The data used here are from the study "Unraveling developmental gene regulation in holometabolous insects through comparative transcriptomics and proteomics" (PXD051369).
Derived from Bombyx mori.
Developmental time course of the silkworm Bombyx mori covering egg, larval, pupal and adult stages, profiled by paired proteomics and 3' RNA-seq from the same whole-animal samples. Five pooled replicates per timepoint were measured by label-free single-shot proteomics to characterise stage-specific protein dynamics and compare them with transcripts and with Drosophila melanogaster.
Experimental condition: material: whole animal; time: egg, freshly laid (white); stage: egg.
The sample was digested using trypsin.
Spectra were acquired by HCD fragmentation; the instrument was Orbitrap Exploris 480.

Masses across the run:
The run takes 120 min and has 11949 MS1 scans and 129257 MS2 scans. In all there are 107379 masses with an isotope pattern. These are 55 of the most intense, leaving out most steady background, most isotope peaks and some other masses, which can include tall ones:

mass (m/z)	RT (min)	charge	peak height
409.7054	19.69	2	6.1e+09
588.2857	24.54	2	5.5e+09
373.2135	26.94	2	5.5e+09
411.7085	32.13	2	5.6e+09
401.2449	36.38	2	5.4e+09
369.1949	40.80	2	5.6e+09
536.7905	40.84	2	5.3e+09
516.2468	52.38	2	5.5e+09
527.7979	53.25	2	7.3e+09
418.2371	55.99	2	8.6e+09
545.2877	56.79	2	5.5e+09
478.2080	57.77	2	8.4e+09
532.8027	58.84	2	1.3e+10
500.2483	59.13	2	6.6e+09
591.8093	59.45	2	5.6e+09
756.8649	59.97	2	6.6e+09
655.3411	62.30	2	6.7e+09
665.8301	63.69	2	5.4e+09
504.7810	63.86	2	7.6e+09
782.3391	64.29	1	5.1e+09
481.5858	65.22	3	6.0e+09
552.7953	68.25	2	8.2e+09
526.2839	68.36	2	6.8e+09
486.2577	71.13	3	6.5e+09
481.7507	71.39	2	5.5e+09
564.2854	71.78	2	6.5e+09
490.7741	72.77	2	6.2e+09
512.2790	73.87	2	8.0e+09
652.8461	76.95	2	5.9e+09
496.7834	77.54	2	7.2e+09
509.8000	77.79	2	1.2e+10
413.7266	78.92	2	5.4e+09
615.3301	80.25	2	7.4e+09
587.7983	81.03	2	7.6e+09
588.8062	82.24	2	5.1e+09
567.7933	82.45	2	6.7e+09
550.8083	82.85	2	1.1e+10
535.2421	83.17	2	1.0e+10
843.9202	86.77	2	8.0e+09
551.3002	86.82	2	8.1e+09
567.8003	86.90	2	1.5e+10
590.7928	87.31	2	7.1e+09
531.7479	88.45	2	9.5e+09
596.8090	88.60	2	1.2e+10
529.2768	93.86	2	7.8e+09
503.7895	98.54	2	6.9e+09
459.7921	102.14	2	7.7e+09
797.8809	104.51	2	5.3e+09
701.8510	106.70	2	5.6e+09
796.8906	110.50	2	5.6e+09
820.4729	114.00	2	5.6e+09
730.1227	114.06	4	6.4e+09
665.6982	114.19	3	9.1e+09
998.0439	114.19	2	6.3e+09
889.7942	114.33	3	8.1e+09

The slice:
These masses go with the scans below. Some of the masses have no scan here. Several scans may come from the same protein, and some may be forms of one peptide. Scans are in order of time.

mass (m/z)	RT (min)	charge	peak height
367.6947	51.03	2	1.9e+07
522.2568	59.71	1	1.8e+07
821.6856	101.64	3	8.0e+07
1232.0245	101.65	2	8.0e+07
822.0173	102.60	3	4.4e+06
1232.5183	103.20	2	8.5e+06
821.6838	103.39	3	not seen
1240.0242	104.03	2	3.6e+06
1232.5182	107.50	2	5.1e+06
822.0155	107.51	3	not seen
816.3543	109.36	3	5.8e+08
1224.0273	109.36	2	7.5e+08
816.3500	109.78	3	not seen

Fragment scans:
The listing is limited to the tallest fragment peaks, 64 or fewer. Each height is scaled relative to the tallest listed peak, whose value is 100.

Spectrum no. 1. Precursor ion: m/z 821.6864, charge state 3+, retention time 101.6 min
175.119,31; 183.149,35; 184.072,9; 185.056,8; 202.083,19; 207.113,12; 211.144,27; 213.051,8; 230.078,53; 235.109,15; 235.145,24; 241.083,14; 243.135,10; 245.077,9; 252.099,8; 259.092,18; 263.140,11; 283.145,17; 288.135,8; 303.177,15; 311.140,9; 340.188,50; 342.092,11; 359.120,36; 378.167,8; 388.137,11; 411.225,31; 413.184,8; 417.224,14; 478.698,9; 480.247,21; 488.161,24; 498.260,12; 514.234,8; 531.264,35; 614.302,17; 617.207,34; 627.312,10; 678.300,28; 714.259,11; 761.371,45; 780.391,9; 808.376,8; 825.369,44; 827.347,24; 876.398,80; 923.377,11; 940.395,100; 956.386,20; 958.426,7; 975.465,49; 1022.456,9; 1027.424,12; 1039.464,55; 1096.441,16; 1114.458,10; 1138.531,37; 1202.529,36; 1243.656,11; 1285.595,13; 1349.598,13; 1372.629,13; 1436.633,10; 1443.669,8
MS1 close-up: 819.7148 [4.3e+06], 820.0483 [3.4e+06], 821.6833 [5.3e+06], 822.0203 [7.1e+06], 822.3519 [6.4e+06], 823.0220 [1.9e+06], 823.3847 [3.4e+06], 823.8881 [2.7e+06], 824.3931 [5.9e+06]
Top candidate: NDEEEPLEASFYVDFM[Oxidation]NNQR (0.99)
Source protein: Vitellogenin (VG, Q27309)
Fragment matches: {"y7": 940.395, "y7-CH4SO": 876.398, "y8": 1039.464, "b2": 230.078, "internal EPL": 340.188, "y8-CH4SO": 975.465, "y6-CH4SO": 761.371, "y6": 825.369, "y9-CH4SO": 1138.531, "b3": 359.120, "y9": 1202.529, "internal PL-CO": 183.149, "y4": 531.264, "b5": 617.207, "y1": 175.119, "internal PLEA": 411.225, "y5": 678.300, "internal PL": 211.144, "b7": 827.347, "b4": 488.161, "internal YV-CO": 235.145, "b8": 956.386, "a2": 202.083, "internal EE": 259.092, "y5-CH4SO": 614.302, "internal FY-CO": 283.145, "b10-H2O": 1096.441, "internal SF": 235.109, "y2": 303.177, "internal EE-H2O": 241.083, "y3": 417.224, "y11-CH4SO": 1372.629, "y10-CH4SO": 1285.595, "y10": 1349.598, "internal SF-CO": 207.113, "internal PLEAS": 498.260, "b9": 1027.424, "internal YV": 263.140, "b3-NH3": 342.092, "b6": 714.259, "internal EEE": 388.137, "y7-NH3": 923.377, "internal LE": 243.135, "y11": 1436.633, "b10": 1114.458, "internal FY": 311.140, "internal DE": 245.077, "b2-NH3": 213.051, "internal YVD": 378.167, "y6(2+)": 413.184, "y4-NH3": 514.234, "y12-CH4SO": 1443.669}

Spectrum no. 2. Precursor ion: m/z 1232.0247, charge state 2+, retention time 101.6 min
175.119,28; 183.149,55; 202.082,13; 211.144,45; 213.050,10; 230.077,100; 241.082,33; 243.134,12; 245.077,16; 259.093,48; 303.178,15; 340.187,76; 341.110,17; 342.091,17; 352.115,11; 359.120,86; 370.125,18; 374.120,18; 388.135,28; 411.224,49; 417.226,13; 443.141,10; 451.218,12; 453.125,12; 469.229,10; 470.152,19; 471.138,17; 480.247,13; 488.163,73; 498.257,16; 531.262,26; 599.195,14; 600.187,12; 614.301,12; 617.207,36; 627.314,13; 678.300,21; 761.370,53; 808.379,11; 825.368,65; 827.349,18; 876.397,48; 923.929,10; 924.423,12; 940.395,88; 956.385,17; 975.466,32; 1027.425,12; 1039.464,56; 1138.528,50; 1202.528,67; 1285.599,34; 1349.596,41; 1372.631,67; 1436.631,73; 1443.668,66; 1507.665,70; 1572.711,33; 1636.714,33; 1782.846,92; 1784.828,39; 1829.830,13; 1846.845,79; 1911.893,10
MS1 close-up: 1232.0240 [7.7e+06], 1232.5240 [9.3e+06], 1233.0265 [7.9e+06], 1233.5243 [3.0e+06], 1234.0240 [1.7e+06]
The same neutral mass as scan 1, in a different charge state and at about the same time. Recurring here: that scan's y4, y5, y6, y7, y8, y9, y10 and y11.
Top candidate: NDEEEPLEASFYVDFM[Oxidation]NNQR (0.99)
Source protein: Vitellogenin (VG, Q27309)
Fragment matches: {"b2": 230.077, "y15-CH4SO": 1782.846, "y7": 940.395, "b3": 359.120, "y15": 1846.845, "internal EPL": 340.187, "b4": 488.163, "y11": 1436.631, "y12": 1507.665, "y9": 1202.528, "y11-CH4SO": 1372.631, "y12-CH4SO": 1443.668, "y6": 825.368, "y8": 1039.464, "internal PL-CO": 183.149, "y6-CH4SO": 761.370, "y9-CH4SO": 1138.528, "internal PLEA": 411.224, "internal EE": 259.093, "y7-CH4SO": 876.397, "internal PL": 211.144, "y10": 1349.596, "b5": 617.207, "y10-CH4SO": 1285.599, "y13": 1636.714, "internal EE-H2O": 241.082, "y13-CH4SO": 1572.711, "y8-CH4SO": 975.466, "internal EEE": 388.135, "y1": 175.119, "y4": 531.262, "y5": 678.300, "b4-H2O": 470.152, "b7": 827.349, "internal DEE": 374.120, "internal EEE-H2O": 370.125, "b3-NH3": 342.091, "b3-H2O": 341.110, "b8": 956.385, "b4-NH3": 471.138, "internal PLEAS": 498.257, "internal DE": 245.077, "y2": 303.178, "b5-H2O": 599.195, "y15-NH3": 1829.830, "a2": 202.082, "internal LE": 243.134, "b9": 1027.425, "y15(2+) isotope": 924.423, "y5-CH4SO": 614.301, "b2-NH3": 213.050, "y16-CH4SO": 1911.893, "internal EEPL": 469.229, "y15(2+)": 923.929}

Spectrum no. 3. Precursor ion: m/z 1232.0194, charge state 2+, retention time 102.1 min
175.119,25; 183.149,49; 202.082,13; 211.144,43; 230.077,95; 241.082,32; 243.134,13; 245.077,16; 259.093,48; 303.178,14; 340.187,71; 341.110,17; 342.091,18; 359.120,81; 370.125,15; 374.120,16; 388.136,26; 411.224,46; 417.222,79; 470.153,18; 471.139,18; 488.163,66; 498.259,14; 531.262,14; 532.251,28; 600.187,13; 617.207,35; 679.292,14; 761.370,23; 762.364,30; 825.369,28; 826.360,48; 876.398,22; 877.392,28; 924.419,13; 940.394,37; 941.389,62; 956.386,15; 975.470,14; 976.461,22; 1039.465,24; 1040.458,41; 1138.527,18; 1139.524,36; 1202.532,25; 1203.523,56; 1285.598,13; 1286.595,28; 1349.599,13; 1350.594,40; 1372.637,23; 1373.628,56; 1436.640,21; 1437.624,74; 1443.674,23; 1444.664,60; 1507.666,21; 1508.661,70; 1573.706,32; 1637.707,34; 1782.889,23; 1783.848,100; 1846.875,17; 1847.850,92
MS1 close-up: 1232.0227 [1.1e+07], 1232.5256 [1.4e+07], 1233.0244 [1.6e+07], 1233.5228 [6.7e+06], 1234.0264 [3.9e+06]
The same precursor as scan 2. Recurring here: scan 2's y4, y6, y7, y8, y9, y10, y11 and y12.
Top candidate: NDEEEPLEASFYVDFM[Oxidation]NNQR (0.99)
Source protein: Vitellogenin (VG, Q27309)
Fragment matches: {"b2": 230.077, "b3": 359.120, "y3": 417.222, "internal EPL": 340.187, "b4": 488.163, "internal PLEA": 411.224, "y7": 940.394, "b5": 617.207, "y6": 825.369, "internal EEE": 388.136, "y9": 1202.532, "y1": 175.119, "y8": 1039.465, "y11-CH4SO": 1372.637, "y6-CH4SO": 761.370, "y12-CH4SO": 1443.674, "y7-CH4SO": 876.398, "y11": 1436.640, "y12": 1507.666, "y9-CH4SO": 1138.527, "b4-H2O": 470.153, "b3-NH3": 342.091, "b4-NH3": 471.139, "b3-H2O": 341.110, "internal DEE": 374.120, "internal EEE-H2O": 370.125, "b8": 956.386, "y2": 303.178, "y8-CH4SO": 975.470, "internal PLEAS": 498.259, "y4": 531.262, "y10": 1349.599, "a2": 202.082, "y10-CH4SO": 1285.598}

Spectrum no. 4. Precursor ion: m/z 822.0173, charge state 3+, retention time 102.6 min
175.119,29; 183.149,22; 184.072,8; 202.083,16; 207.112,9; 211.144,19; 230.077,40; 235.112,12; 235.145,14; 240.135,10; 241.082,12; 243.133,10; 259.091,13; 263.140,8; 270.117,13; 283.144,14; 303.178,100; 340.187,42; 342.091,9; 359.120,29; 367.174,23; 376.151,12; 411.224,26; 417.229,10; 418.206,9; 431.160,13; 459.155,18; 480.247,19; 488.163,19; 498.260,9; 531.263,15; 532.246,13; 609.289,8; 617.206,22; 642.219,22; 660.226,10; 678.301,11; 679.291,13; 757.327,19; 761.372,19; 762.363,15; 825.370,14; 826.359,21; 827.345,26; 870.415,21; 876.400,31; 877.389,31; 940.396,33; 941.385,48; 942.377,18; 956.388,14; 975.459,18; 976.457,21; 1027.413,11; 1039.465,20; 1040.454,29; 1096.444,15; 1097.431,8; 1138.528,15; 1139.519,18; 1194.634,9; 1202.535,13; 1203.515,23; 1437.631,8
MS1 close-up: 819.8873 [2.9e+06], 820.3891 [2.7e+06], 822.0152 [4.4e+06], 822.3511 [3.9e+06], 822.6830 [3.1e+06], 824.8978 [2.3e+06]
Relative to scan 1, this peptide measures about 0.99 Da heavier. The peaks in common include that scan's b3, b4, b5, b7, b8, b9, y1 and y2. Shifted by that mass: that scan's y3 to 418.206, y4 to 532.246, y5 to 679.291, y6 to 826.359, y7 to 941.385.
Top candidate: NDEEEPLEASFYVDFM[Oxidation]NN[Deamidated]QR (0.90); or NDEEEPLEASFYVDFM[Oxidation]NNQR with an M+1 precursor (0.05)
Source protein: Vitellogenin (VG, Q27309)
Fragment matches for the leading candidate: {"y2": 303.178, "y7": 941.385, "internal EPL": 340.187, "b2": 230.077, "y7-CH4SO": 877.389, "y8": 1040.454, "b3": 359.120, "y1": 175.119, "internal PLEA": 411.224, "b7": 827.345, "y9": 1203.515, "b5": 617.206, "internal PL-CO": 183.149, "y8-CH4SO": 976.457, "y6": 826.359, "b4": 488.163, "internal PL": 211.144, "y9-CH4SO": 1139.519, "a2": 202.083, "b10-H2O": 1096.444, "internal YV-CO": 235.145, "b8": 956.388, "internal EE": 259.091, "y4": 532.246, "y5": 679.291, "internal EE-H2O": 241.082, "b9": 1027.413, "internal LE": 243.133, "y3": 418.206, "internal PLEAS": 498.260, "b3-NH3": 342.091, "b10-NH3": 1097.431, "y11": 1437.631, "internal YV": 263.140}

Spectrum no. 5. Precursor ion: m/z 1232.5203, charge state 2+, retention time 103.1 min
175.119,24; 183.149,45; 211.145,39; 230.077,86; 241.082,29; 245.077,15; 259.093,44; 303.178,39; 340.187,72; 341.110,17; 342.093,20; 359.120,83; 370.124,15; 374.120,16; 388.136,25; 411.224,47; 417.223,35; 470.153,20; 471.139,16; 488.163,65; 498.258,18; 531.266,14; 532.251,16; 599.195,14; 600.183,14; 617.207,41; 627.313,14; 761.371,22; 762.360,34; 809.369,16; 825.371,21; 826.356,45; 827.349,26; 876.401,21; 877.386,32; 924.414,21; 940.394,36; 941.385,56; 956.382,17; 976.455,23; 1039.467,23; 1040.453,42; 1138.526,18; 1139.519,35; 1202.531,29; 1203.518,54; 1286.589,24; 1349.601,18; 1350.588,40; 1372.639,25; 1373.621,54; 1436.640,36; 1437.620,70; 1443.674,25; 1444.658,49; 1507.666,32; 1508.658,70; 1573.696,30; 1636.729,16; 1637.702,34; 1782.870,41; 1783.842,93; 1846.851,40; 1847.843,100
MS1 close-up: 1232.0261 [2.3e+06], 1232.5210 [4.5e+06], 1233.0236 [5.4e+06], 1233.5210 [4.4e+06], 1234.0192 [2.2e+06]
The same neutral mass as scan 4, in a different charge state. A modification may sit on another residue here, which would move the fragments between the two sites. Shared peaks include that scan's y1, y2, y4, y6, y7, y8, y9 and y11.
Top candidate: NDEEEPLEASFYVDFM[Oxidation]N[Deamidated]NQR (0.65); or NDEEEPLEASFYVDFM[Oxidation]NN[Deamidated]QR (0.25)
Source protein: Vitellogenin (VG, Q27309)
Fragment matches for the leading candidate: {"y15": 1847.843, "y15-CH4SO": 1783.842, "b2": 230.077, "b3": 359.120, "internal EPL": 340.187, "y12": 1508.658, "y11": 1437.620, "b4": 488.163, "y7": 941.385, "y9": 1203.518, "y11-CH4SO": 1373.621, "y12-CH4SO": 1444.658, "internal PLEA": 411.224, "y6": 826.356, "internal PL-CO": 183.149, "internal EE": 259.093, "y8": 1040.453, "b5": 617.207, "y10": 1350.588, "y2": 303.178, "internal PL": 211.145, "y9-CH4SO": 1139.519, "y3": 417.223, "y13": 1637.702, "y6-CH4SO": 762.360, "y7-CH4SO": 877.386, "y13-CH4SO": 1573.696, "internal EE-H2O": 241.082, "b7": 827.349, "internal EEE": 388.136, "y10-CH4SO": 1286.589, "y1": 175.119, "y8-CH4SO": 976.455, "y15(2+)": 924.414, "b3-NH3": 342.093, "b4-H2O": 470.153, "internal PLEAS": 498.258, "b8": 956.382, "b3-H2O": 341.110, "internal DEE": 374.120, "b4-NH3": 471.139, "y4": 532.251, "internal EEE-H2O": 370.124, "internal DE": 245.077, "b5-H2O": 599.195, "b5-NH3": 600.183}

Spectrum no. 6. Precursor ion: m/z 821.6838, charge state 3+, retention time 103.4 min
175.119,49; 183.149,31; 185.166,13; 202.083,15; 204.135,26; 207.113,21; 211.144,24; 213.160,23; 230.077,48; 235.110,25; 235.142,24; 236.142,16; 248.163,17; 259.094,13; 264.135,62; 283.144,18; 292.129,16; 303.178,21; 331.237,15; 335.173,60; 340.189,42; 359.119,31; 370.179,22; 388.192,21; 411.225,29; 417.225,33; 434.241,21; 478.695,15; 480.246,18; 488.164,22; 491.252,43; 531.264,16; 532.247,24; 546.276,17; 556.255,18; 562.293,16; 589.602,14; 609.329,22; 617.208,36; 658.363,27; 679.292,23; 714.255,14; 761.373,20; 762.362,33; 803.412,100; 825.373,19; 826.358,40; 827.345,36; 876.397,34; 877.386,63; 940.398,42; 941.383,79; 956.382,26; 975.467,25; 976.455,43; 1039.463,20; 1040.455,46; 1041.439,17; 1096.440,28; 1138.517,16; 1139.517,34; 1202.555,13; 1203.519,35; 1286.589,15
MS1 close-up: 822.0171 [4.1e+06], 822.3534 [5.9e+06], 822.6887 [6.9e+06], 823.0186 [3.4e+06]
The same neutral mass as scan 2, at another charge, but 2 min later. Shared peaks include scan 2's b7, b8, y1, y2, y4, y6, y7 and y8.
Top candidate: NDEEEPLEASFYVDFM[Oxidation]NNQR (0.99)
Source protein: Vitellogenin (VG, Q27309)
Fragment matches: {"y1": 175.119, "b2": 230.077, "y7": 940.398, "internal EPL": 340.189, "b5": 617.208, "b7": 827.345, "y7-CH4SO": 876.397, "y3": 417.225, "b3": 359.119, "internal PLEA": 411.225, "b10-H2O": 1096.440, "b8": 956.382, "y8-CH4SO": 975.467, "b4": 488.164, "y2": 303.178, "y6-CH4SO": 761.373, "y8": 1039.463, "y6": 825.373, "y4": 531.264, "a2": 202.083, "b6": 714.255}

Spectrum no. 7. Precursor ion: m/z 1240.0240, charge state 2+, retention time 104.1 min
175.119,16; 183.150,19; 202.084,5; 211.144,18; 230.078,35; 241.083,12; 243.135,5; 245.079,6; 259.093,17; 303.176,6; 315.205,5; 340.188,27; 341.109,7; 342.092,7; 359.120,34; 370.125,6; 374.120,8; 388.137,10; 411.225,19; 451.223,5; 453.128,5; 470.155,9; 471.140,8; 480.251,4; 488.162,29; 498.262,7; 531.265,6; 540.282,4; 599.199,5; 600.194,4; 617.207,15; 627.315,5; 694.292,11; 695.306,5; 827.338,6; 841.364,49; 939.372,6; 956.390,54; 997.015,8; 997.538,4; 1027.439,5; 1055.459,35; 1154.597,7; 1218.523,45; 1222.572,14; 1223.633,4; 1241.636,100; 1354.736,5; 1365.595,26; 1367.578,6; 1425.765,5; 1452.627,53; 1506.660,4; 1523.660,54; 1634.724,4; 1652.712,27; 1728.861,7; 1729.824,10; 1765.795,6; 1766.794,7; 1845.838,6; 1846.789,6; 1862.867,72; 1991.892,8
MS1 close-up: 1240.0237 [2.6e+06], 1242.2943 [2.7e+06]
Against scan 1, this peptide measures about 16.00 Da heavier. Shared peaks include scan 1's b3, b4, b5, b7, b8, y1, y2 and y4. Moved by the same mass: that scan's y5 to 694.292, y6 to 841.364, y8 to 1055.459, y9 to 1218.523, y10 to 1365.595.
Top candidate: NDEEEPLEASFYVDFM[Dioxidation]NNQR (0.90)
Source protein: Vitellogenin (VG, Q27309)
Fragment matches: {"b8": 956.390, "b13": 1523.660, "y11": 1452.627, "y6": 841.364, "y9": 1218.523, "b2": 230.078, "y8": 1055.459, "b3": 359.120, "b4": 488.162, "internal EPL": 340.188, "y13": 1652.712, "y10": 1365.595, "internal PL-CO": 183.150, "internal PLEA": 411.225, "internal PL": 211.144, "internal EE": 259.093, "y1": 175.119, "b5": 617.207, "internal EE-H2O": 241.083, "y5": 694.292, "internal EEE": 388.137, "b4-H2O": 470.155, "internal DEE": 374.120, "y16": 1991.892, "b4-NH3": 471.140, "b3-H2O": 341.109, "y14 isotope": 1766.794, "b3-NH3": 342.092, "b7": 827.338, "internal EEE-H2O": 370.125, "y2": 303.176, "y14": 1765.795, "y4": 531.265, "internal DE": 245.079, "b5-H2O": 599.199, "internal LE": 243.135, "a2": 202.084}

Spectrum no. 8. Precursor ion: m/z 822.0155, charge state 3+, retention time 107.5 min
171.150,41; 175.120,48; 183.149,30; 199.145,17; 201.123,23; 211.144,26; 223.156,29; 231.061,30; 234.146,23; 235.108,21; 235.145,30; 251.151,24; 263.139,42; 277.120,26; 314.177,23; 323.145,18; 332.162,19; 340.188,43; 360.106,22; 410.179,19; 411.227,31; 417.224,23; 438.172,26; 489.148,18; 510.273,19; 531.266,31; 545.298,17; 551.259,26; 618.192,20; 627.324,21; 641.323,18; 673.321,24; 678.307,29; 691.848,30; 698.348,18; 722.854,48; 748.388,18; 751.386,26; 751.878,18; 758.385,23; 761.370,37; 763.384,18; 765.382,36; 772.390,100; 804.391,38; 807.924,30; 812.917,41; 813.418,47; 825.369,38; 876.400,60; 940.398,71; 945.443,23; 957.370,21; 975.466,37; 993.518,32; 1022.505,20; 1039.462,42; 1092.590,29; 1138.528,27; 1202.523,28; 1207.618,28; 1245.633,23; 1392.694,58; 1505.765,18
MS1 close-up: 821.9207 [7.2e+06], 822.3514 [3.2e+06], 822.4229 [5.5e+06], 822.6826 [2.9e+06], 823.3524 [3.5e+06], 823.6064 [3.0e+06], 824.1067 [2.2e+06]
Compared with scan 1, the neutral mass is about 0.99 Da heavier. The peaks in common include scan 1's y1, y3, y4, y5, y6, y7, y8 and y9. Shifted by that mass: that scan's b2 to 231.061, b3 to 360.106, b4 to 489.148, b5 to 618.192, b8 to 957.370.
Top candidate: N[Deamidated]DEEEPLEASFYVDFM[Oxidation]NNQR (0.95)
Source protein: Vitellogenin (VG, Q27309)
Fragment matches: {"y7": 940.398, "y7-CH4SO": 876.400, "y1": 175.120, "internal EPL": 340.188, "y8": 1039.462, "y6": 825.369, "y8-CH4SO": 975.466, "y6-CH4SO": 761.370, "internal PLEA": 411.227, "y4": 531.266, "b2": 231.061, "y5": 678.307, "y9": 1202.523, "y9-CH4SO": 1138.528, "y3": 417.224, "b3": 360.106, "b8": 957.370, "b5": 618.192, "b4": 489.148}

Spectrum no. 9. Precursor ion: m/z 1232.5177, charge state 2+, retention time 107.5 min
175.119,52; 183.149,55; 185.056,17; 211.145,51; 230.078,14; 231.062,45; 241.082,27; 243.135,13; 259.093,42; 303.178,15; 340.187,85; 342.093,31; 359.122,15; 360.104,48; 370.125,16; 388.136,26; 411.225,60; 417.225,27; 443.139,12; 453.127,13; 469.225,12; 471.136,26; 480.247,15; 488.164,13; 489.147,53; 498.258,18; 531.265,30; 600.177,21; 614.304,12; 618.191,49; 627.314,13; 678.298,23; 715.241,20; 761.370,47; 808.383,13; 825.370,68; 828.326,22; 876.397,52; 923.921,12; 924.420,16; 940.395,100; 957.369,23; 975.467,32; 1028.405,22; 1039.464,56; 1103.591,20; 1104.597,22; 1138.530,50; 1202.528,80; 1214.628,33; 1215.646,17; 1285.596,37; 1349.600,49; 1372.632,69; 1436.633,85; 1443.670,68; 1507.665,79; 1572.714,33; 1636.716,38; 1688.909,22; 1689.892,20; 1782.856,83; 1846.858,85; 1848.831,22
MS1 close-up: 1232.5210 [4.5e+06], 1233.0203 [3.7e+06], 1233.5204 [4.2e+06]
The same neutral mass as scan 8, at another charge and at about the same time. Shared peaks include that scan's y1, y3, y4, y5, y6, y7, y8 and y9.
Top candidate: N[Deamidated]DEEEPLEASFYVDFM[Oxidation]NNQR (0.98)
Source protein: Vitellogenin (VG, Q27309)
Fragment matches: {"y7": 940.395, "y11": 1436.633, "internal EPL": 340.187, "y15": 1846.858, "y15-CH4SO": 1782.856, "y9": 1202.528, "y12": 1507.665, "y11-CH4SO": 1372.632, "y12-CH4SO": 1443.670, "y6": 825.370, "internal PLEA": 411.225, "y8": 1039.464, "internal PL-CO": 183.149, "b4": 489.147, "y7-CH4SO": 876.397, "y1": 175.119, "internal PL": 211.145, "y9-CH4SO": 1138.530, "b5": 618.191, "y10": 1349.600, "b3": 360.104, "y6-CH4SO": 761.370, "b2": 231.062, "internal EE": 259.093, "y13": 1636.716, "y10-CH4SO": 1285.596, "y13-CH4SO": 1572.714, "y8-CH4SO": 975.467, "b3-H2O": 342.093, "y4": 531.265, "internal EE-H2O": 241.082, "y3": 417.225, "b4-H2O": 471.136, "internal EEE": 388.136, "y5": 678.298, "b8": 957.369, "b7": 828.326, "b9": 1028.405, "b5-H2O": 600.177, "b6": 715.241, "internal PLEAS": 498.258, "y15(2+) isotope": 924.420, "internal EEE-H2O": 370.125, "y2": 303.178, "internal LE": 243.135, "y15(2+)": 923.921, "y5-CH4SO": 614.304}

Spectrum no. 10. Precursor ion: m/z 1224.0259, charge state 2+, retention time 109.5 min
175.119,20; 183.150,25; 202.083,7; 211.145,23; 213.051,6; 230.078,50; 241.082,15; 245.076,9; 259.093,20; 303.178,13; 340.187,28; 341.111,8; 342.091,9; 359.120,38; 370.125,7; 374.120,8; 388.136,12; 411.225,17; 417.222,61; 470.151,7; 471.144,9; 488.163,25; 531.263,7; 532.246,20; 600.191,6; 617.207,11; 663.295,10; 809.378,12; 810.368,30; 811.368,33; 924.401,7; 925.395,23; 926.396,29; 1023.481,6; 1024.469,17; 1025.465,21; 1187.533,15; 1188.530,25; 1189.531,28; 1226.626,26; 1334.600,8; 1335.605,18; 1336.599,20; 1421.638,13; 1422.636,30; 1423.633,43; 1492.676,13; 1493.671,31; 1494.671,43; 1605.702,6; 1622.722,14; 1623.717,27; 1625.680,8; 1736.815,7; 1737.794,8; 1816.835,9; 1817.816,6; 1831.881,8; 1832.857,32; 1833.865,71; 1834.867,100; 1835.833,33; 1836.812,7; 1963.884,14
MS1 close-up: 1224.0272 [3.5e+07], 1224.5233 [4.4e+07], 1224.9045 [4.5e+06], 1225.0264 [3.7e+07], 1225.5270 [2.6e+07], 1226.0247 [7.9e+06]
Compared with scan 3, this peptide measures about 15.99 Da lighter. Shared peaks include that scan's b2, b3, b4, b5, y1, y2, y3 and y4. Moved by the same mass: scan 3's y6 to 809.378, y7 to 924.401.
Top candidate: NDEEEPLEASFYVDFMNNQR (0.99)
Source protein: Vitellogenin (VG, Q27309)
Fragment matches: {"y3": 417.222, "b2": 230.078, "b3": 359.120, "internal EPL": 340.187, "b4": 488.163, "y1": 175.119, "internal PLEA": 411.225, "y2": 303.178, "y6": 809.378, "internal EEE": 388.136, "b5": 617.207, "b3-NH3": 342.091, "internal DEE": 374.120, "b3-H2O": 341.111, "y4": 531.263, "b4-H2O": 470.151, "internal EEE-H2O": 370.125, "y7": 924.401, "a2": 202.083, "b2-NH3": 213.051}

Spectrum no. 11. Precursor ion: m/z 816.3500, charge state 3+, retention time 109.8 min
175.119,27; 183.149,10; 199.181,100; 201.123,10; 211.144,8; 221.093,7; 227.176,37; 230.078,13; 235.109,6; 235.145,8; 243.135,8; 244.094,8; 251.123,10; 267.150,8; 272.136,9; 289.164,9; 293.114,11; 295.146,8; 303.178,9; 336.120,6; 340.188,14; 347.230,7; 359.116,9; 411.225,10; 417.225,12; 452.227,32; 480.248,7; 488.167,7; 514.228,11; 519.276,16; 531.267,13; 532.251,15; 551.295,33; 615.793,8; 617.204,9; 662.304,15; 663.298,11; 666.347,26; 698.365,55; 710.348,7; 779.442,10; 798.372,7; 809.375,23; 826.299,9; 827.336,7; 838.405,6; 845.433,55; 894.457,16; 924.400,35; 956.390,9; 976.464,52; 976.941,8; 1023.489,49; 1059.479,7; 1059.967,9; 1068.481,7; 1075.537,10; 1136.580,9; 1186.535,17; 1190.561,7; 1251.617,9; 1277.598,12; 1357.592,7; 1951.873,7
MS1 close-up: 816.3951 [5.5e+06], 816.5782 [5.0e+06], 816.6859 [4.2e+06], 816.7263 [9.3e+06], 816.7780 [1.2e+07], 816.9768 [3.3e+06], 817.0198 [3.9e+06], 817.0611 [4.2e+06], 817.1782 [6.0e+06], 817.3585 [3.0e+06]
The same neutral mass as scan 10, in a different charge state and at about the same time. Shared peaks include scan 10's b4, b5, y1, y2, y3, y4, y6 and y7.
Top candidate: NDEEEPLEASFYVDFMNNQR (0.99)
Source protein: Vitellogenin (VG, Q27309)
Fragment matches: {"y7": 924.400, "y1": 175.119, "y6": 809.375, "y9": 1186.535, "y5": 662.304, "internal EPL": 340.188, "b2": 230.078, "y4": 531.267, "y3": 417.225, "y4-NH3": 514.228, "internal PLEA": 411.225, "y2": 303.178, "b5": 617.204, "b8": 956.390, "b3": 359.116, "b7": 827.336, "b4": 488.167}

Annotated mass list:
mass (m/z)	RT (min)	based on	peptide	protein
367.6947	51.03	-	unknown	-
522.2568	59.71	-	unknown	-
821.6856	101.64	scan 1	NDEEEPLEASFYVDFM[Oxidation]NNQR	VG
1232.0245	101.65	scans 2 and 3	NDEEEPLEASFYVDFM[Oxidation]NNQR	VG
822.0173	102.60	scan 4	NDEEEPLEASFYVDFM[Oxidation]NN[Deamidated]QR	VG
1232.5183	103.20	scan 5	NDEEEPLEASFYVDFM[Oxidation]N[Deamidated]NQR (site uncertain)	VG
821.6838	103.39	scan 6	NDEEEPLEASFYVDFM[Oxidation]NNQR	VG
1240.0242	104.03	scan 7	NDEEEPLEASFYVDFM[Dioxidation]NNQR	VG
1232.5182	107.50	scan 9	N[Deamidated]DEEEPLEASFYVDFM[Oxidation]NNQR	VG
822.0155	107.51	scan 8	N[Deamidated]DEEEPLEASFYVDFM[Oxidation]NNQR	VG
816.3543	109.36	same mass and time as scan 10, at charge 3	NDEEEPLEASFYVDFMNNQR	VG
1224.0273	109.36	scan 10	NDEEEPLEASFYVDFMNNQR	VG
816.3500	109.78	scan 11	NDEEEPLEASFYVDFMNNQR	VG